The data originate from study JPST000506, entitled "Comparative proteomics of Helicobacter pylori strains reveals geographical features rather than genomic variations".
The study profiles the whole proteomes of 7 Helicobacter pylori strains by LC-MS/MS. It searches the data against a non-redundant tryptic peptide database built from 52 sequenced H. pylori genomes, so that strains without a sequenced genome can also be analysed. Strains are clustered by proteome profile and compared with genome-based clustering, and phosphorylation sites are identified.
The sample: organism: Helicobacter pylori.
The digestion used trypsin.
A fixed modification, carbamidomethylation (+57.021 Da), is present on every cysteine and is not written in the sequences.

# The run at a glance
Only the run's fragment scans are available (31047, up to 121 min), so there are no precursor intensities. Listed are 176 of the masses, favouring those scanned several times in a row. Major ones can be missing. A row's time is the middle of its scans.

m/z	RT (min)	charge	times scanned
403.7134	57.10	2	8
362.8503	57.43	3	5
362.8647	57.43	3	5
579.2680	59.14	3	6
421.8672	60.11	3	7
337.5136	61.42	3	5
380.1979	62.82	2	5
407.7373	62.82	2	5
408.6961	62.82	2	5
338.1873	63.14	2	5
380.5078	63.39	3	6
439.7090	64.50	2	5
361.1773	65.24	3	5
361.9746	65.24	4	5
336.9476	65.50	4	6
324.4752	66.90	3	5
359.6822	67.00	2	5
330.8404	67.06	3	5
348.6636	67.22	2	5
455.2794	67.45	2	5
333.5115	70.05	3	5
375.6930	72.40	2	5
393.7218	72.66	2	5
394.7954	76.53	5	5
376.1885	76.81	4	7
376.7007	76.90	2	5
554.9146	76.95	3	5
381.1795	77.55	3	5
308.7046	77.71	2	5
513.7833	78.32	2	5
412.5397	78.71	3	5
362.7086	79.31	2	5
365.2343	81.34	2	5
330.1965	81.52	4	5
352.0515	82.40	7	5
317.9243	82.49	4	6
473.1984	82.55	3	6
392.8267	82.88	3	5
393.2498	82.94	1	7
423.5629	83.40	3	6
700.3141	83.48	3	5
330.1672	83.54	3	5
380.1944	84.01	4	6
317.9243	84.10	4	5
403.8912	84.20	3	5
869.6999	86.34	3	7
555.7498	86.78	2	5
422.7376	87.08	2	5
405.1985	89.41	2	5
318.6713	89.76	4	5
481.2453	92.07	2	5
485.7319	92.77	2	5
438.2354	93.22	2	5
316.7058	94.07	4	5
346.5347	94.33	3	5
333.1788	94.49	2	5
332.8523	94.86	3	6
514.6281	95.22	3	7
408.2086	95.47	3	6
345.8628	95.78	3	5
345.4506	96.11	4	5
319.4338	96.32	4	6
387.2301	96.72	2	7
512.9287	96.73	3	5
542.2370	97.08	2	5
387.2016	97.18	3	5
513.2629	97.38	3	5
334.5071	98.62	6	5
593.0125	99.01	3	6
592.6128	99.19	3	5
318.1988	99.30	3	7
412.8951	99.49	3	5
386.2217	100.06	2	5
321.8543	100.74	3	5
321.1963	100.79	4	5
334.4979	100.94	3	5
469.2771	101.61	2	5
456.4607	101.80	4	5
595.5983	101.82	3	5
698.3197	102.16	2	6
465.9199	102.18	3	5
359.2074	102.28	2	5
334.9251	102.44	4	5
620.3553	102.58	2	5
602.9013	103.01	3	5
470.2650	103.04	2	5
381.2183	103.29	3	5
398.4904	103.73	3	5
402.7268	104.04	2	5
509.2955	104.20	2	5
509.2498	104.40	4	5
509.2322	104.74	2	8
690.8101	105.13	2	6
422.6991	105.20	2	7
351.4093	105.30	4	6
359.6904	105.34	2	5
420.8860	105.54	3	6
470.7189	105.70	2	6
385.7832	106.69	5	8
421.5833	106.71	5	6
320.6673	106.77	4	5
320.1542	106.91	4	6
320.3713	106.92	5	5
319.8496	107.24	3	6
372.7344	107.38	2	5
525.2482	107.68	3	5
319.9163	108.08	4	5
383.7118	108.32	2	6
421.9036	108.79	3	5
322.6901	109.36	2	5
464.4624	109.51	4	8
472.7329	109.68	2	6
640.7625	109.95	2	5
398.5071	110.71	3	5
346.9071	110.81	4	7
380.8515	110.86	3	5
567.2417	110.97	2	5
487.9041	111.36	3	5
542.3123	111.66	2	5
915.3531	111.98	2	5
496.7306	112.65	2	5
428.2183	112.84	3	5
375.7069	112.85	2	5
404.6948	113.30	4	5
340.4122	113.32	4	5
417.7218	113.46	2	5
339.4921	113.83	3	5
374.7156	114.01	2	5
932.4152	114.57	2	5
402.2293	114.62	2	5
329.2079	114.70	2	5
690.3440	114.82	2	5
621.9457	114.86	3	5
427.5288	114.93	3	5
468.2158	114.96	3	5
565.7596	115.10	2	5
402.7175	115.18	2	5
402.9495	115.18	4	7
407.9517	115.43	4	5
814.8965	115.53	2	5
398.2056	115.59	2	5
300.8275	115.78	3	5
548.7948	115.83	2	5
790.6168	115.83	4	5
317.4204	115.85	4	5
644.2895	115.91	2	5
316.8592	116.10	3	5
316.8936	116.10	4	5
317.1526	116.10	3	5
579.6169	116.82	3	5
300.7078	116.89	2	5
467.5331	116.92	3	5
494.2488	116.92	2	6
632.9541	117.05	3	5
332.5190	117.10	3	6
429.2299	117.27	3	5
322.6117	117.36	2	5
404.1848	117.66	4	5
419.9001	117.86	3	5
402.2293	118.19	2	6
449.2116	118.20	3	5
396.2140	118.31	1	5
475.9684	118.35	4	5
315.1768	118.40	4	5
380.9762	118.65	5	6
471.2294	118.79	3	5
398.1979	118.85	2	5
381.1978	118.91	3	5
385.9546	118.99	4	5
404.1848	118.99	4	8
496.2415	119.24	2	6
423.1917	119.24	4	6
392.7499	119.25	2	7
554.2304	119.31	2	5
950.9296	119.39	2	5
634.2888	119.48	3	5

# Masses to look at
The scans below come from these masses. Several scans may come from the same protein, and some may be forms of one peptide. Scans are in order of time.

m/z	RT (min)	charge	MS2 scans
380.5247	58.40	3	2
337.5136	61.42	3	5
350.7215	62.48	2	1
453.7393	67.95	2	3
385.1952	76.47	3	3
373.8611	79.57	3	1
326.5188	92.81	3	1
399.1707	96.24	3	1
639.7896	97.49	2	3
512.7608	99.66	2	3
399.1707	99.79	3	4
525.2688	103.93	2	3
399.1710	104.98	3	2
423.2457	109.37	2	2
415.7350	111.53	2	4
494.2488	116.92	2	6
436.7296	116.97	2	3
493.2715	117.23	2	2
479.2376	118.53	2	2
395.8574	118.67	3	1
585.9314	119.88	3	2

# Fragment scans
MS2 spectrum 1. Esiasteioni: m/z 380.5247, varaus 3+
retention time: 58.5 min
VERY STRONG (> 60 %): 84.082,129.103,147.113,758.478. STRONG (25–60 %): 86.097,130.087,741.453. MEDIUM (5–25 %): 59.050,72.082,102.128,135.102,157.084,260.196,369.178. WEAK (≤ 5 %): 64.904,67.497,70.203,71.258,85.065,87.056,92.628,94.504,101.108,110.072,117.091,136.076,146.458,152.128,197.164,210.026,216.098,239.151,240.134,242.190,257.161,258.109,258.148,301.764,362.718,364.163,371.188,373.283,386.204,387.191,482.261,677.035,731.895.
ID: unidentified

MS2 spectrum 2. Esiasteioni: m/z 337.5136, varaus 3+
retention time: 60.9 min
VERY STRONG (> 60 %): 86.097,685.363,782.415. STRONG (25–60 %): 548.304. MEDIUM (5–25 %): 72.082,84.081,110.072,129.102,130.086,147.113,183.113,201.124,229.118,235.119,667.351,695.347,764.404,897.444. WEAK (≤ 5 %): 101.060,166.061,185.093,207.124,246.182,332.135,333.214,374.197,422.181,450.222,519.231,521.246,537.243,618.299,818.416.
ID: IDPHSQSVK - confident
Interpreted peaks: 72.082 is imm. V; 84.081 is imm. K-NH3; 86.097 is imm. L/I; 110.072 is imm. H; 129.102 is y1-H2O; 130.086 is y1-NH3; 147.113 is y1; 201.124 is a2; 207.124 is internal PH-CO; 229.118 is b2; 235.119 is internal PH; 246.182 is y2; 333.214 is y3; 537.243 is internal PHSQS; 548.304 is y5; 667.351 is y6-H2O; 685.363 is y6; 764.404 is y7-H2O; 782.415 is y7; 897.444 is y8

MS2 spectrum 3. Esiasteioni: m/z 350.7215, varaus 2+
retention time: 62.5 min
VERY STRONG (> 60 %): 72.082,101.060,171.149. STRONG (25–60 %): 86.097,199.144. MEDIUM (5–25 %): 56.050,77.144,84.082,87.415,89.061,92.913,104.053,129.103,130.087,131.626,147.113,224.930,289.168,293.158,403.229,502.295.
ID: VVVGAGAK - probable
Interpreted peaks: 72.082 is imm. V; 84.082 is imm. K-NH3; 129.103 is y1-H2O; 130.087 is y1-NH3; 147.113 is y1; 171.149 is a2; 199.144 is b2; 403.229 is y5; 502.295 is y6

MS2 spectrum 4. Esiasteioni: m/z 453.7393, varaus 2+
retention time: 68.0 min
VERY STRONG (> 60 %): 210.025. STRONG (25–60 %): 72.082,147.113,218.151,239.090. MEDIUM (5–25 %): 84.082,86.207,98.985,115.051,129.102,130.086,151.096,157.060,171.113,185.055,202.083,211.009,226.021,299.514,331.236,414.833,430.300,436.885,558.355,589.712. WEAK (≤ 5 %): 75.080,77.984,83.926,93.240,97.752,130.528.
ID: SNM(+15.99)QVLAK - confident
Interpreted peaks: 72.082 is imm. V; 84.082 is imm. K-NH3; 129.102 is y1-H2O; 130.086 is y1-NH3; 147.113 is y1; 185.055 is b2-NH3; 202.083 is b2; 218.151 is y2; 331.236 is y3; 430.300 is y4; 558.355 is y5

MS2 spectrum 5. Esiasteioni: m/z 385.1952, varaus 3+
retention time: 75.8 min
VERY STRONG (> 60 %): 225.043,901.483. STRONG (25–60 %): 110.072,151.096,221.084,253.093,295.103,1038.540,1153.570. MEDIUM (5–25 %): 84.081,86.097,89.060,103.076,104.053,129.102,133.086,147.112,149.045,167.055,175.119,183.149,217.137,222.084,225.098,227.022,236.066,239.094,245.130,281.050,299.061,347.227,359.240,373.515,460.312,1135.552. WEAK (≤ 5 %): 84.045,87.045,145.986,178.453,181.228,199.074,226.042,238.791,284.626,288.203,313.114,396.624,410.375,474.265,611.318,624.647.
ID: DHGDRDVALR - confident
Interpreted peaks: 86.097 is imm. L/I; 110.072 is imm. H; 175.119 is y1; 225.098 is a2; 253.093 is b2; 288.203 is y2; 359.240 is y3; 901.483 is y8; 1038.540 is y9; 1153.570 is precursor

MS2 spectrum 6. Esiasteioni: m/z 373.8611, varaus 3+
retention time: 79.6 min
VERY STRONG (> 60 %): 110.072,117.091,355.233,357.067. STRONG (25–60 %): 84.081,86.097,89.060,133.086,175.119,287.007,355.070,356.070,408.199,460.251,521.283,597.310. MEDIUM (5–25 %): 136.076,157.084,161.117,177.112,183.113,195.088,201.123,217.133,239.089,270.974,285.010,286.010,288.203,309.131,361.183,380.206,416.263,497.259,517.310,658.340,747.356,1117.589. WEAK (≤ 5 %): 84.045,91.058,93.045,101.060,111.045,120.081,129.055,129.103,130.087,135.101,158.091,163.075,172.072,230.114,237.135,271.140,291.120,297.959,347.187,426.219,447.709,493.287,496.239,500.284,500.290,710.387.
ID: KPFSYANHR - confident
Interpreted peaks: 84.081 is imm. K-NH3; 110.072 is imm. H; 120.081 is imm. F; 136.076 is imm. Y; 158.091 is y1-NH3; 175.119 is y1; 426.219 is y3; 447.709 is y7++; 460.251 is b4; 496.239 is y8++; 497.259 is y4; 747.356 is y6
Probably mixed in: HGNVIHVGER, charge 3, m/z 373.20; its peaks: 195.088 is b2; 309.131 is b3; 361.183 is y3; 408.199 is b4; 521.283 is b5; 597.310 is y5; 658.340 is b6

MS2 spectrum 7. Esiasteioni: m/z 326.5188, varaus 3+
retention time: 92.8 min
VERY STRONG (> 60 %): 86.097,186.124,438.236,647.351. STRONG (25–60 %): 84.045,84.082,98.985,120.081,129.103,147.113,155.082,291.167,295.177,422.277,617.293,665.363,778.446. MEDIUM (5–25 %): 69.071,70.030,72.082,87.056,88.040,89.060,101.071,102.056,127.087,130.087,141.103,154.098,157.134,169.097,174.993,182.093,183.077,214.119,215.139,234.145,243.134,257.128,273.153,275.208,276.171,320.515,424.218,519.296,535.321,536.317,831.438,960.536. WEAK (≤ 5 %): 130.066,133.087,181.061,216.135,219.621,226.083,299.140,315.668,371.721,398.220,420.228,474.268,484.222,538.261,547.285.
ID: QAIENFKK - confident
Interpreted peaks: 84.045 is imm. E-H2O; 84.082 is imm. K-NH3; 86.097 is imm. L/I; 87.056 is imm. N; 101.071 is a1; 102.056 is imm. E; 120.081 is imm. F; 129.103 is y1-H2O; 130.087 is y1-NH3; 147.113 is y1; 182.093 is b2-H2O; 183.077 is b2-NH3; 275.208 is y2; 295.177 is b3-H2O; 320.515 is precursor-H2O+++; 422.277 is y3; 424.218 is b4-H2O; 519.296 is y4-NH3; 536.317 is y4; 538.261 is b5-H2O; 647.351 is y5-H2O; 665.363 is y5; 778.446 is y6; 831.438 is b7

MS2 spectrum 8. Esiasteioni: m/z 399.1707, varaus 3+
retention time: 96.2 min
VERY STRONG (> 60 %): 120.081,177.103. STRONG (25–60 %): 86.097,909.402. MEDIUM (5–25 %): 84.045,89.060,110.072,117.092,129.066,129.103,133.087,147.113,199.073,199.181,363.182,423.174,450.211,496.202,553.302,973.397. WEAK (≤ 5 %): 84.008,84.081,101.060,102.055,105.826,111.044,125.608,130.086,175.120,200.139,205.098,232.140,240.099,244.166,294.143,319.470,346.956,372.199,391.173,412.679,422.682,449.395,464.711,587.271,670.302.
ID: GFEQM(+15.99)HSMGR - confident
Interpreted peaks: 84.045 is imm. E-H2O; 102.055 is imm. E; 110.072 is imm. H; 120.081 is imm. F; 175.120 is y1; 177.103 is a2; 205.098 is b2; 232.140 is y2; 294.143 is y5++; 363.182 is y3; 422.682 is y7-H2O++; 423.174 is y7-NH3++; 450.211 is y4; 496.202 is y8++; 587.271 is y5; 973.397 is y8-H2O

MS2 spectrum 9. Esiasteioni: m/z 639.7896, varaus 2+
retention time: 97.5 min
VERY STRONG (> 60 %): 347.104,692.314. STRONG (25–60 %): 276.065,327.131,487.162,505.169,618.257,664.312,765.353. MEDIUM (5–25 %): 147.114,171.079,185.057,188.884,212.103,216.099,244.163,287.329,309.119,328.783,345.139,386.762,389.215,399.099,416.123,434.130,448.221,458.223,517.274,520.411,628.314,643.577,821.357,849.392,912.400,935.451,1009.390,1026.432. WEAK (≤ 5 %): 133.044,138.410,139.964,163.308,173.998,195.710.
ID: ESQLEPM(+15.99)PM(+15.99)GK - confident
Interpreted peaks: 147.114 is y1; 327.131 is b3-H2O; 345.139 is b3; 448.221 is y4; 458.223 is b4; 628.314 is y6-CH4SO; 692.314 is y6; 821.357 is y7
Probably mixed in: CDASAISSTNM(+15.99)TM(+15.99)QNQK, charge 3, m/z 640.27; its peaks: 276.065 is b2; 347.104 is b3; 389.215 is y3; 505.169 is b5; 517.274 is y4; 618.257 is b6; 664.312 is y5; 765.353 is y6; 1026.432 is y8

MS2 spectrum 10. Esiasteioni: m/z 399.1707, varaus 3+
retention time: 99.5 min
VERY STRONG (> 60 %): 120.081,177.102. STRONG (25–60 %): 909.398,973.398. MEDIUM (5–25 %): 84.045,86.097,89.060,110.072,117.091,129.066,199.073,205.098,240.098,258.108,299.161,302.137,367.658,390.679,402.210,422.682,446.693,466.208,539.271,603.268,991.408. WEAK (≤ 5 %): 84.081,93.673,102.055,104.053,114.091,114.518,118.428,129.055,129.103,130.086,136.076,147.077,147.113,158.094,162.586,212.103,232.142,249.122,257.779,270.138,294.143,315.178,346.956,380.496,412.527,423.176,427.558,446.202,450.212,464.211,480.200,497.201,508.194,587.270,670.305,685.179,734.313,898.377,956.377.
ID: GFEQMHSM(+15.99)GR - probable
Interpreted peaks: 84.045 is imm. E-H2O; 102.055 is imm. E; 104.053 is imm. M; 110.072 is imm. H; 120.081 is imm. F; 158.094 is y1-NH3; 177.102 is a2; 205.098 is b2; 232.142 is y2; 240.098 is internal EQ-H2O; 258.108 is internal EQ; 270.138 is y5-CH4SO++; 302.137 is y5++; 315.178 is y3-CH4SO; 367.658 is y6++; 402.210 is y4-CH4SO; 422.682 is y7-H2O++; 423.176 is y7-NH3++; 466.208 is y4; 539.271 is y5-CH4SO; 603.268 is y5; 734.313 is y6; 973.398 is y8-H2O; 991.408 is y8

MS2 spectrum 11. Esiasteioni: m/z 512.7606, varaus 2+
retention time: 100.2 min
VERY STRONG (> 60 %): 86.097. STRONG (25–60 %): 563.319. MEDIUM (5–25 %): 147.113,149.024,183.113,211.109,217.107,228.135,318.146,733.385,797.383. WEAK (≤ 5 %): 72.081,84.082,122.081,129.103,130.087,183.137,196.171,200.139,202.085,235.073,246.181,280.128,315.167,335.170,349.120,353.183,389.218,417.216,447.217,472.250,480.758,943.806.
ID: INSM(+15.99)PGYVK - confident
Interpreted peaks: 72.081 is imm. V; 84.082 is imm. K-NH3; 86.097 is imm. L/I; 129.103 is y1-H2O; 130.087 is y1-NH3; 147.113 is y1; 200.139 is a2; 202.085 is internal NS; 211.109 is b2-NH3; 228.135 is b2; 235.073 is internal SM(+15.99); 246.181 is y2; 315.167 is b3; 318.146 is internal PGY; 349.120 is internal NSM(+15.99); 417.216 is internal PGYV; 447.217 is y8-H2O++; 480.758 is precursor-CH4SO++; 563.319 is y5; 733.385 is y7-CH4SO; 797.383 is y7

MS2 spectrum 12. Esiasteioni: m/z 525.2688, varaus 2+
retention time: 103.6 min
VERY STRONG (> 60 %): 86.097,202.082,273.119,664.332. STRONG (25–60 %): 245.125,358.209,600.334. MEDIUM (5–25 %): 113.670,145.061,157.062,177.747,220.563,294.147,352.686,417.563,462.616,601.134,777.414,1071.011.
ID: SGGAILEQM(+15.99)K - confident
Interpreted peaks: 86.097 is imm. L/I; 145.061 is b2; 202.082 is b3; 245.125 is a4; 273.119 is b4; 294.147 is y2; 358.209 is y3-CH4SO; 600.334 is y5-CH4SO; 664.332 is y5; 777.414 is y6

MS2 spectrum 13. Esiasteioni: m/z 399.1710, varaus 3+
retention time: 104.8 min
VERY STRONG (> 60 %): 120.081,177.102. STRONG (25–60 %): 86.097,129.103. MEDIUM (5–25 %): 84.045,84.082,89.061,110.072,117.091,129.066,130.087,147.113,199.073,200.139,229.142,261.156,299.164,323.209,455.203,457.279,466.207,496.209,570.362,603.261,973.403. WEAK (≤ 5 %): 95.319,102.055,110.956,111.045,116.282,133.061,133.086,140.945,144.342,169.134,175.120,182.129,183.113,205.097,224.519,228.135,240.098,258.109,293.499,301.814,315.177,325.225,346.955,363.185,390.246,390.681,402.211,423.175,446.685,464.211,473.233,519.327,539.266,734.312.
The same precursor as scan 8, but 9 min later. A modification may sit on another residue here, which would move the fragments between the two sites. The peaks in common include scan 8's b2, y1 and y8++.
ID: GFEQMHSM(+15.99)GR - confident
Interpreted peaks: 84.045 is imm. E-H2O; 102.055 is imm. E; 110.072 is imm. H; 120.081 is imm. F; 175.120 is y1; 177.102 is a2; 205.097 is b2; 240.098 is internal EQ-H2O; 258.109 is internal EQ; 315.177 is y3-CH4SO; 402.211 is y4-CH4SO; 423.175 is y7-NH3++; 464.211 is y8-CH4SO++; 466.207 is y4; 496.209 is y8++; 539.266 is y5-CH4SO; 603.261 is y5; 734.312 is y6; 973.403 is y8-H2O

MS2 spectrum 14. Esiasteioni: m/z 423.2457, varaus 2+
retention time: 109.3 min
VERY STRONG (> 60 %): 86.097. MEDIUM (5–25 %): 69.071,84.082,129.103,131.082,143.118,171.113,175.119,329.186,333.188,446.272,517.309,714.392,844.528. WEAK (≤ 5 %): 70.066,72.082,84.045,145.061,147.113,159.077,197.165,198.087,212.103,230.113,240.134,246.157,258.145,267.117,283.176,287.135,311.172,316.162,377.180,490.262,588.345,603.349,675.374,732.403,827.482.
ID: IGSAALSAR - confident
Interpreted peaks: 86.097 is imm. L/I; 131.082 is internal SA-CO; 143.118 is a2; 145.061 is internal GS; 159.077 is internal SA; 171.113 is b2; 175.119 is y1; 212.103 is internal SAA-H2O; 230.113 is internal SAA; 240.134 is b3-H2O; 246.157 is y2; 258.145 is b3; 287.135 is internal GSAA; 311.172 is b4-H2O; 316.162 is y3-NH3; 329.186 is b4; 333.188 is y3; 446.272 is y4; 517.309 is y5; 588.345 is y6; 675.374 is y7; 714.392 is y8-H2O; 732.403 is y8

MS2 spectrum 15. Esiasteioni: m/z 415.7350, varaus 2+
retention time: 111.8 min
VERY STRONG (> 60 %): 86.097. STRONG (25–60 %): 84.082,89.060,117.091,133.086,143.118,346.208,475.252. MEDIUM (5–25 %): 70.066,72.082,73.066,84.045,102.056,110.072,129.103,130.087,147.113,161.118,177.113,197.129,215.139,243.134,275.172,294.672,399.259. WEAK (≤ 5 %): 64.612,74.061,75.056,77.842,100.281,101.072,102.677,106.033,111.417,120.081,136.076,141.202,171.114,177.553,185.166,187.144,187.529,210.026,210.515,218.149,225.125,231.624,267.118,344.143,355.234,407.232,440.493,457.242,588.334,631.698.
ID: ELLEAGAK - confident
Interpreted peaks: 84.045 is imm. E-H2O; 84.082 is imm. K-NH3; 86.097 is imm. L/I; 102.056 is a1; 129.103 is y1-H2O; 130.087 is y1-NH3; 147.113 is y1; 215.139 is a2; 218.149 is y2; 225.125 is b2-H2O; 243.134 is b2; 275.172 is y3; 294.672 is y6++; 346.208 is y4; 457.242 is y5-H2O; 475.252 is y5; 588.334 is y6

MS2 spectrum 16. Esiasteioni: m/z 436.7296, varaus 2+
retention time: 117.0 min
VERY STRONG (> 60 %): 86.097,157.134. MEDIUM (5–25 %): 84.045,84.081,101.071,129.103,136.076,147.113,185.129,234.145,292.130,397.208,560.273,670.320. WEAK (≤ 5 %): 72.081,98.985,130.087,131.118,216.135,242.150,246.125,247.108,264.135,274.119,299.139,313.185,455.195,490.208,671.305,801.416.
ID: ALQYYSK - probable; else AIQYYSK - unlikely
These differ only by I and L, which have the same mass.
Interpreted peaks under the best match: 84.045 is imm. Q-NH3; 84.081 is imm. K-NH3; 86.097 is imm. L/I; 101.071 is imm. Q; 129.103 is y1-H2O; 130.087 is y1-NH3; 136.076 is imm. Y; 147.113 is y1; 157.134 is a2; 185.129 is b2; 216.135 is y2-H2O; 234.145 is y2; 242.150 is internal LQ; 264.135 is internal QY-CO; 292.130 is internal QY; 313.185 is b3; 397.208 is y3; 455.195 is internal QYY; 560.273 is y4; 670.320 is y5-H2O; 671.305 is y5-NH3; 801.416 is y6

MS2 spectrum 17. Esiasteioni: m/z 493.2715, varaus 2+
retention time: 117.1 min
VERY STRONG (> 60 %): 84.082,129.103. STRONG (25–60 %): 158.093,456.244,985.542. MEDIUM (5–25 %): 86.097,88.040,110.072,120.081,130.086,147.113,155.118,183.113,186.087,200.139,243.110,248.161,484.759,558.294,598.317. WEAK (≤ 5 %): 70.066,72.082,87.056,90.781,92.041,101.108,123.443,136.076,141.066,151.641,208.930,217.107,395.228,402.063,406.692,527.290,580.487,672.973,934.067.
ID: KAVEYFTK - confident
Interpreted peaks: 72.082 is imm. V; 84.082 is imm. K-NH3; 101.108 is a1; 120.081 is imm. F; 129.103 is y1-H2O; 130.086 is y1-NH3; 136.076 is imm. Y; 147.113 is y1; 183.113 is b2-NH3; 200.139 is b2; 248.161 is y2; 395.228 is y3; 484.759 is precursor-NH3++; 558.294 is y4; 985.542 is precursor

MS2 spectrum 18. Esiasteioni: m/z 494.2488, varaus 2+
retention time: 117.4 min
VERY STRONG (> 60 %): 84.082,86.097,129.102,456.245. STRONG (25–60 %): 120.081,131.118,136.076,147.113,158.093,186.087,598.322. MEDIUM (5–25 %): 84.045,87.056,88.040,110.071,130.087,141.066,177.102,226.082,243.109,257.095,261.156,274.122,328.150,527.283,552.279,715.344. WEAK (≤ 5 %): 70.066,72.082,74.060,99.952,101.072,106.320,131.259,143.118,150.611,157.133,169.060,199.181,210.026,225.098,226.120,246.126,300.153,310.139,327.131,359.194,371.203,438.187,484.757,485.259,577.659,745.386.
ID: NAGFAAPPDK - confident
Interpreted peaks: 70.066 is imm. P; 84.082 is imm. K-NH3; 87.056 is a1; 88.040 is imm. D; 120.081 is imm. F; 129.102 is y1-H2O; 130.087 is y1-NH3; 147.113 is y1; 158.093 is a2; 169.060 is b2-NH3; 186.087 is b2; 225.098 is b3-H2O; 226.082 is b3-NH3; 243.109 is b3; 310.139 is internal PPD; 359.194 is y3; 456.245 is y4; 527.283 is y5; 598.322 is y6; 745.386 is y7

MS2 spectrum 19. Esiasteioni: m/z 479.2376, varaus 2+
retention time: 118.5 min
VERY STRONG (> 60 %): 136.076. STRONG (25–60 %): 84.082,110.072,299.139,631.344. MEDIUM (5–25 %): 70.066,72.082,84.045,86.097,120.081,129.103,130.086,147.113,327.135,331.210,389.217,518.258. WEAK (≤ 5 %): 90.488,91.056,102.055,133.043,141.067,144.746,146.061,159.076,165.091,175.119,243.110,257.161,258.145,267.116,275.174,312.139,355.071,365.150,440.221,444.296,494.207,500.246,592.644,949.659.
ID: YYLENQK - confident
Interpreted peaks: 84.045 is imm. E-H2O; 84.082 is imm. K-NH3; 86.097 is imm. L/I; 102.055 is imm. E; 129.103 is y1-H2O; 130.086 is y1-NH3; 136.076 is imm. Y; 147.113 is y1; 243.110 is internal NQ; 257.161 is y2-H2O; 258.145 is y2-NH3; 275.174 is y2; 299.139 is a2; 327.135 is b2; 389.217 is y3; 440.221 is b3; 500.246 is y4-H2O; 518.258 is y4; 631.344 is y5

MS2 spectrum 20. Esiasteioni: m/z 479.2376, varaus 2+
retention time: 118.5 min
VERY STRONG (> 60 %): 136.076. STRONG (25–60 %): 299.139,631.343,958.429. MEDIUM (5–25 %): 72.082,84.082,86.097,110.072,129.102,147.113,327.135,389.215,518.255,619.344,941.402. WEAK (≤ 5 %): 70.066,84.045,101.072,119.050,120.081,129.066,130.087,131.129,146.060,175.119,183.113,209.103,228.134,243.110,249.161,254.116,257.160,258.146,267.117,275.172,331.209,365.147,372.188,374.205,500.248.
The same precursor as scan 19 and at about the same time. The peaks in common include that scan's b2, y1, y2, y3, y4 and y5.
ID: YYLENQK - confident
Interpreted peaks: 84.045 is imm. E-H2O; 84.082 is imm. K-NH3; 86.097 is imm. L/I; 101.072 is imm. Q; 129.102 is y1-H2O; 130.087 is y1-NH3; 136.076 is imm. Y; 147.113 is y1; 243.110 is internal NQ; 257.160 is y2-H2O; 258.146 is y2-NH3; 275.172 is y2; 299.139 is a2; 327.135 is b2; 372.188 is y3-NH3; 389.215 is y3; 500.248 is y4-H2O; 518.255 is y4; 631.343 is y5

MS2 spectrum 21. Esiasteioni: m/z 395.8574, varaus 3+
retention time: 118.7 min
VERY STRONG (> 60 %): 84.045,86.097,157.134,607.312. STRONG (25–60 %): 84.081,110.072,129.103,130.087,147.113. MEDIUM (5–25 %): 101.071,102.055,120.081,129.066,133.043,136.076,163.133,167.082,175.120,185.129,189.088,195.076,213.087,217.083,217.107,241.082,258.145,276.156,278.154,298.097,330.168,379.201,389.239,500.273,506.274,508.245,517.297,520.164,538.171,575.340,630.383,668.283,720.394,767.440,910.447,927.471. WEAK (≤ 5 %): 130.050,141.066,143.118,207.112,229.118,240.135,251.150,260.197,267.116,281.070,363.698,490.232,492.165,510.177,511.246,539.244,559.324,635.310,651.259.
ID: EECHLQLEK - confident
Interpreted peaks: 84.045 is imm. E-H2O; 84.081 is imm. K-NH3; 86.097 is imm. L/I; 101.071 is imm. Q; 102.055 is a1; 110.072 is imm. H; 129.103 is y1-H2O; 130.087 is y1-NH3; 133.043 is imm. C(cam); 147.113 is y1; 241.082 is b2-H2O; 258.145 is y2-H2O; 276.156 is y2; 389.239 is y3; 500.273 is y4-NH3; 517.297 is y4; 538.171 is b4-H2O; 630.383 is y5; 651.259 is b5-H2O; 767.440 is y6; 910.447 is y7-NH3; 927.471 is y7

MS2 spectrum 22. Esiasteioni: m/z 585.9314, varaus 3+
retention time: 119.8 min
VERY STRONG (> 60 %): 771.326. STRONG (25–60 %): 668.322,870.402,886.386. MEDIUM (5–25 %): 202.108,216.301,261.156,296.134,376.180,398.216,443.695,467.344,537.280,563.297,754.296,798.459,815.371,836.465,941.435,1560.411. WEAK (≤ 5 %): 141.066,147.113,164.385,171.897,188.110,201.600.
ID: SAHLQMM(+15.99)AVDEEHNK - probable; else SAHLQM(+15.99)MAVDEEHNK - unlikely
Positional isomers that this scan does not fully resolve.
Interpreted peaks under the best match: 141.066 is b2-H2O; 147.113 is y1; 261.156 is y2; 296.134 is b3; 398.216 is y3; 443.695 is b8++; 537.280 is b5; 668.322 is b6; 754.296 is y6-NH3; 771.326 is y6; 870.402 is y7; 886.386 is b8; 941.435 is y8

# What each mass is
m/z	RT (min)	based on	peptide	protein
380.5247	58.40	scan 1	unassigned	-
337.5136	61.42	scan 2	IDPHSQSVK	a variant or close relative of Hydantoinase/oxoprolinase family protein (A0ABD7CCN3)
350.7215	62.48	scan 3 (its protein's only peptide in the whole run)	VVVGAGAK	cysE (rests on one peptide)
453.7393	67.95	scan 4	SNM(+15.99)QVLAK	glyA
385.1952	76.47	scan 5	DHGDRDVALR	hisS
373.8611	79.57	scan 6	KPFSYANHR	a variant or close relative of hisS
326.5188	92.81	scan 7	QAIENFKK	Beta-lactamase (A0AB36S2R5)
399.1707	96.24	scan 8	GFEQM(+15.99)HSMGR	Hydantoinase/oxoprolinase family protein (A0ABD7CCN3)
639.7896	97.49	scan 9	ESQLEPM(+15.99)PM(+15.99)GK	Cytochrome C biogenesis protein CcsA (A0A1A9HA10)
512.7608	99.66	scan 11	INSM(+15.99)PGYVK	Cytochrome C biogenesis protein CcsA (A0A1A9HA10)
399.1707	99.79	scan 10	GFEQMHSM(+15.99)GR	Hydantoinase/oxoprolinase family protein (A0ABD7CCN3)
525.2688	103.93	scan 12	SGGAILEQM(+15.99)K	valS
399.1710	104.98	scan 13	GFEQMHSM(+15.99)GR	Hydantoinase/oxoprolinase family protein (A0ABD7CCN3)
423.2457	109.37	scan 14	IGSAALSAR	glyA
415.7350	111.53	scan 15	ELLEAGAK	Hydantoinase/oxoprolinase family protein (A0ABD7CCN3)
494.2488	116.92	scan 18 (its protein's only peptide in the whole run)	NAGFAAPPDK	TonB-dependent receptor family protein (A0A7K1NZE2) (rests on one peptide)
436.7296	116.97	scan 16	ALQYYSK	Beta-lactamase (A0AB36S2R5)
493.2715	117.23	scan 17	KAVEYFTK	Beta-lactamase (A0AB36S2R5)
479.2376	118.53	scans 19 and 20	YYLENQK	valS
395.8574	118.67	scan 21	EECHLQLEK	ABC transporter ATP-binding protein (A0A2A6T1R5)
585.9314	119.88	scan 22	SAHLQMM(+15.99)AVDEEHNK (site uncertain)	secD

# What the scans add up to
- Scans 2, 8, 10, 13 and 15: 3 peptides of Hydantoinase/oxoprolinase family protein (HGK51_03390, A0ABD7CCN3) or of its close relatives.
- Scans 4 and 14: 2 peptides of Serine hydroxymethyltransferase (glyA, P56089). These scans cover residues 288-295 and 359-367 of its 416 residues.
- Scans 5 and 6: 2 peptides of Histidine--tRNA ligase (hisS, P56455) or of its close relatives.
- Scans 7, 16 and 17: 3 peptides of Beta-lactamase (BB468_06495, A0AB36S2R5). These scans cover residues 120-126, 155-162 and 263-270 of its 290 residues.
- Scans 9 and 11: 2 peptides of Cytochrome C biogenesis protein CcsA (AA973_07025, A0A1A9HA10). These scans cover residues 30-40 and 165-173 of its 350 residues.
- Scans 12, 19 and 20: 2 peptides of Valine--tRNA ligase (valS, P56000). These scans cover residues 129-138 and 209-215 of its 874 residues.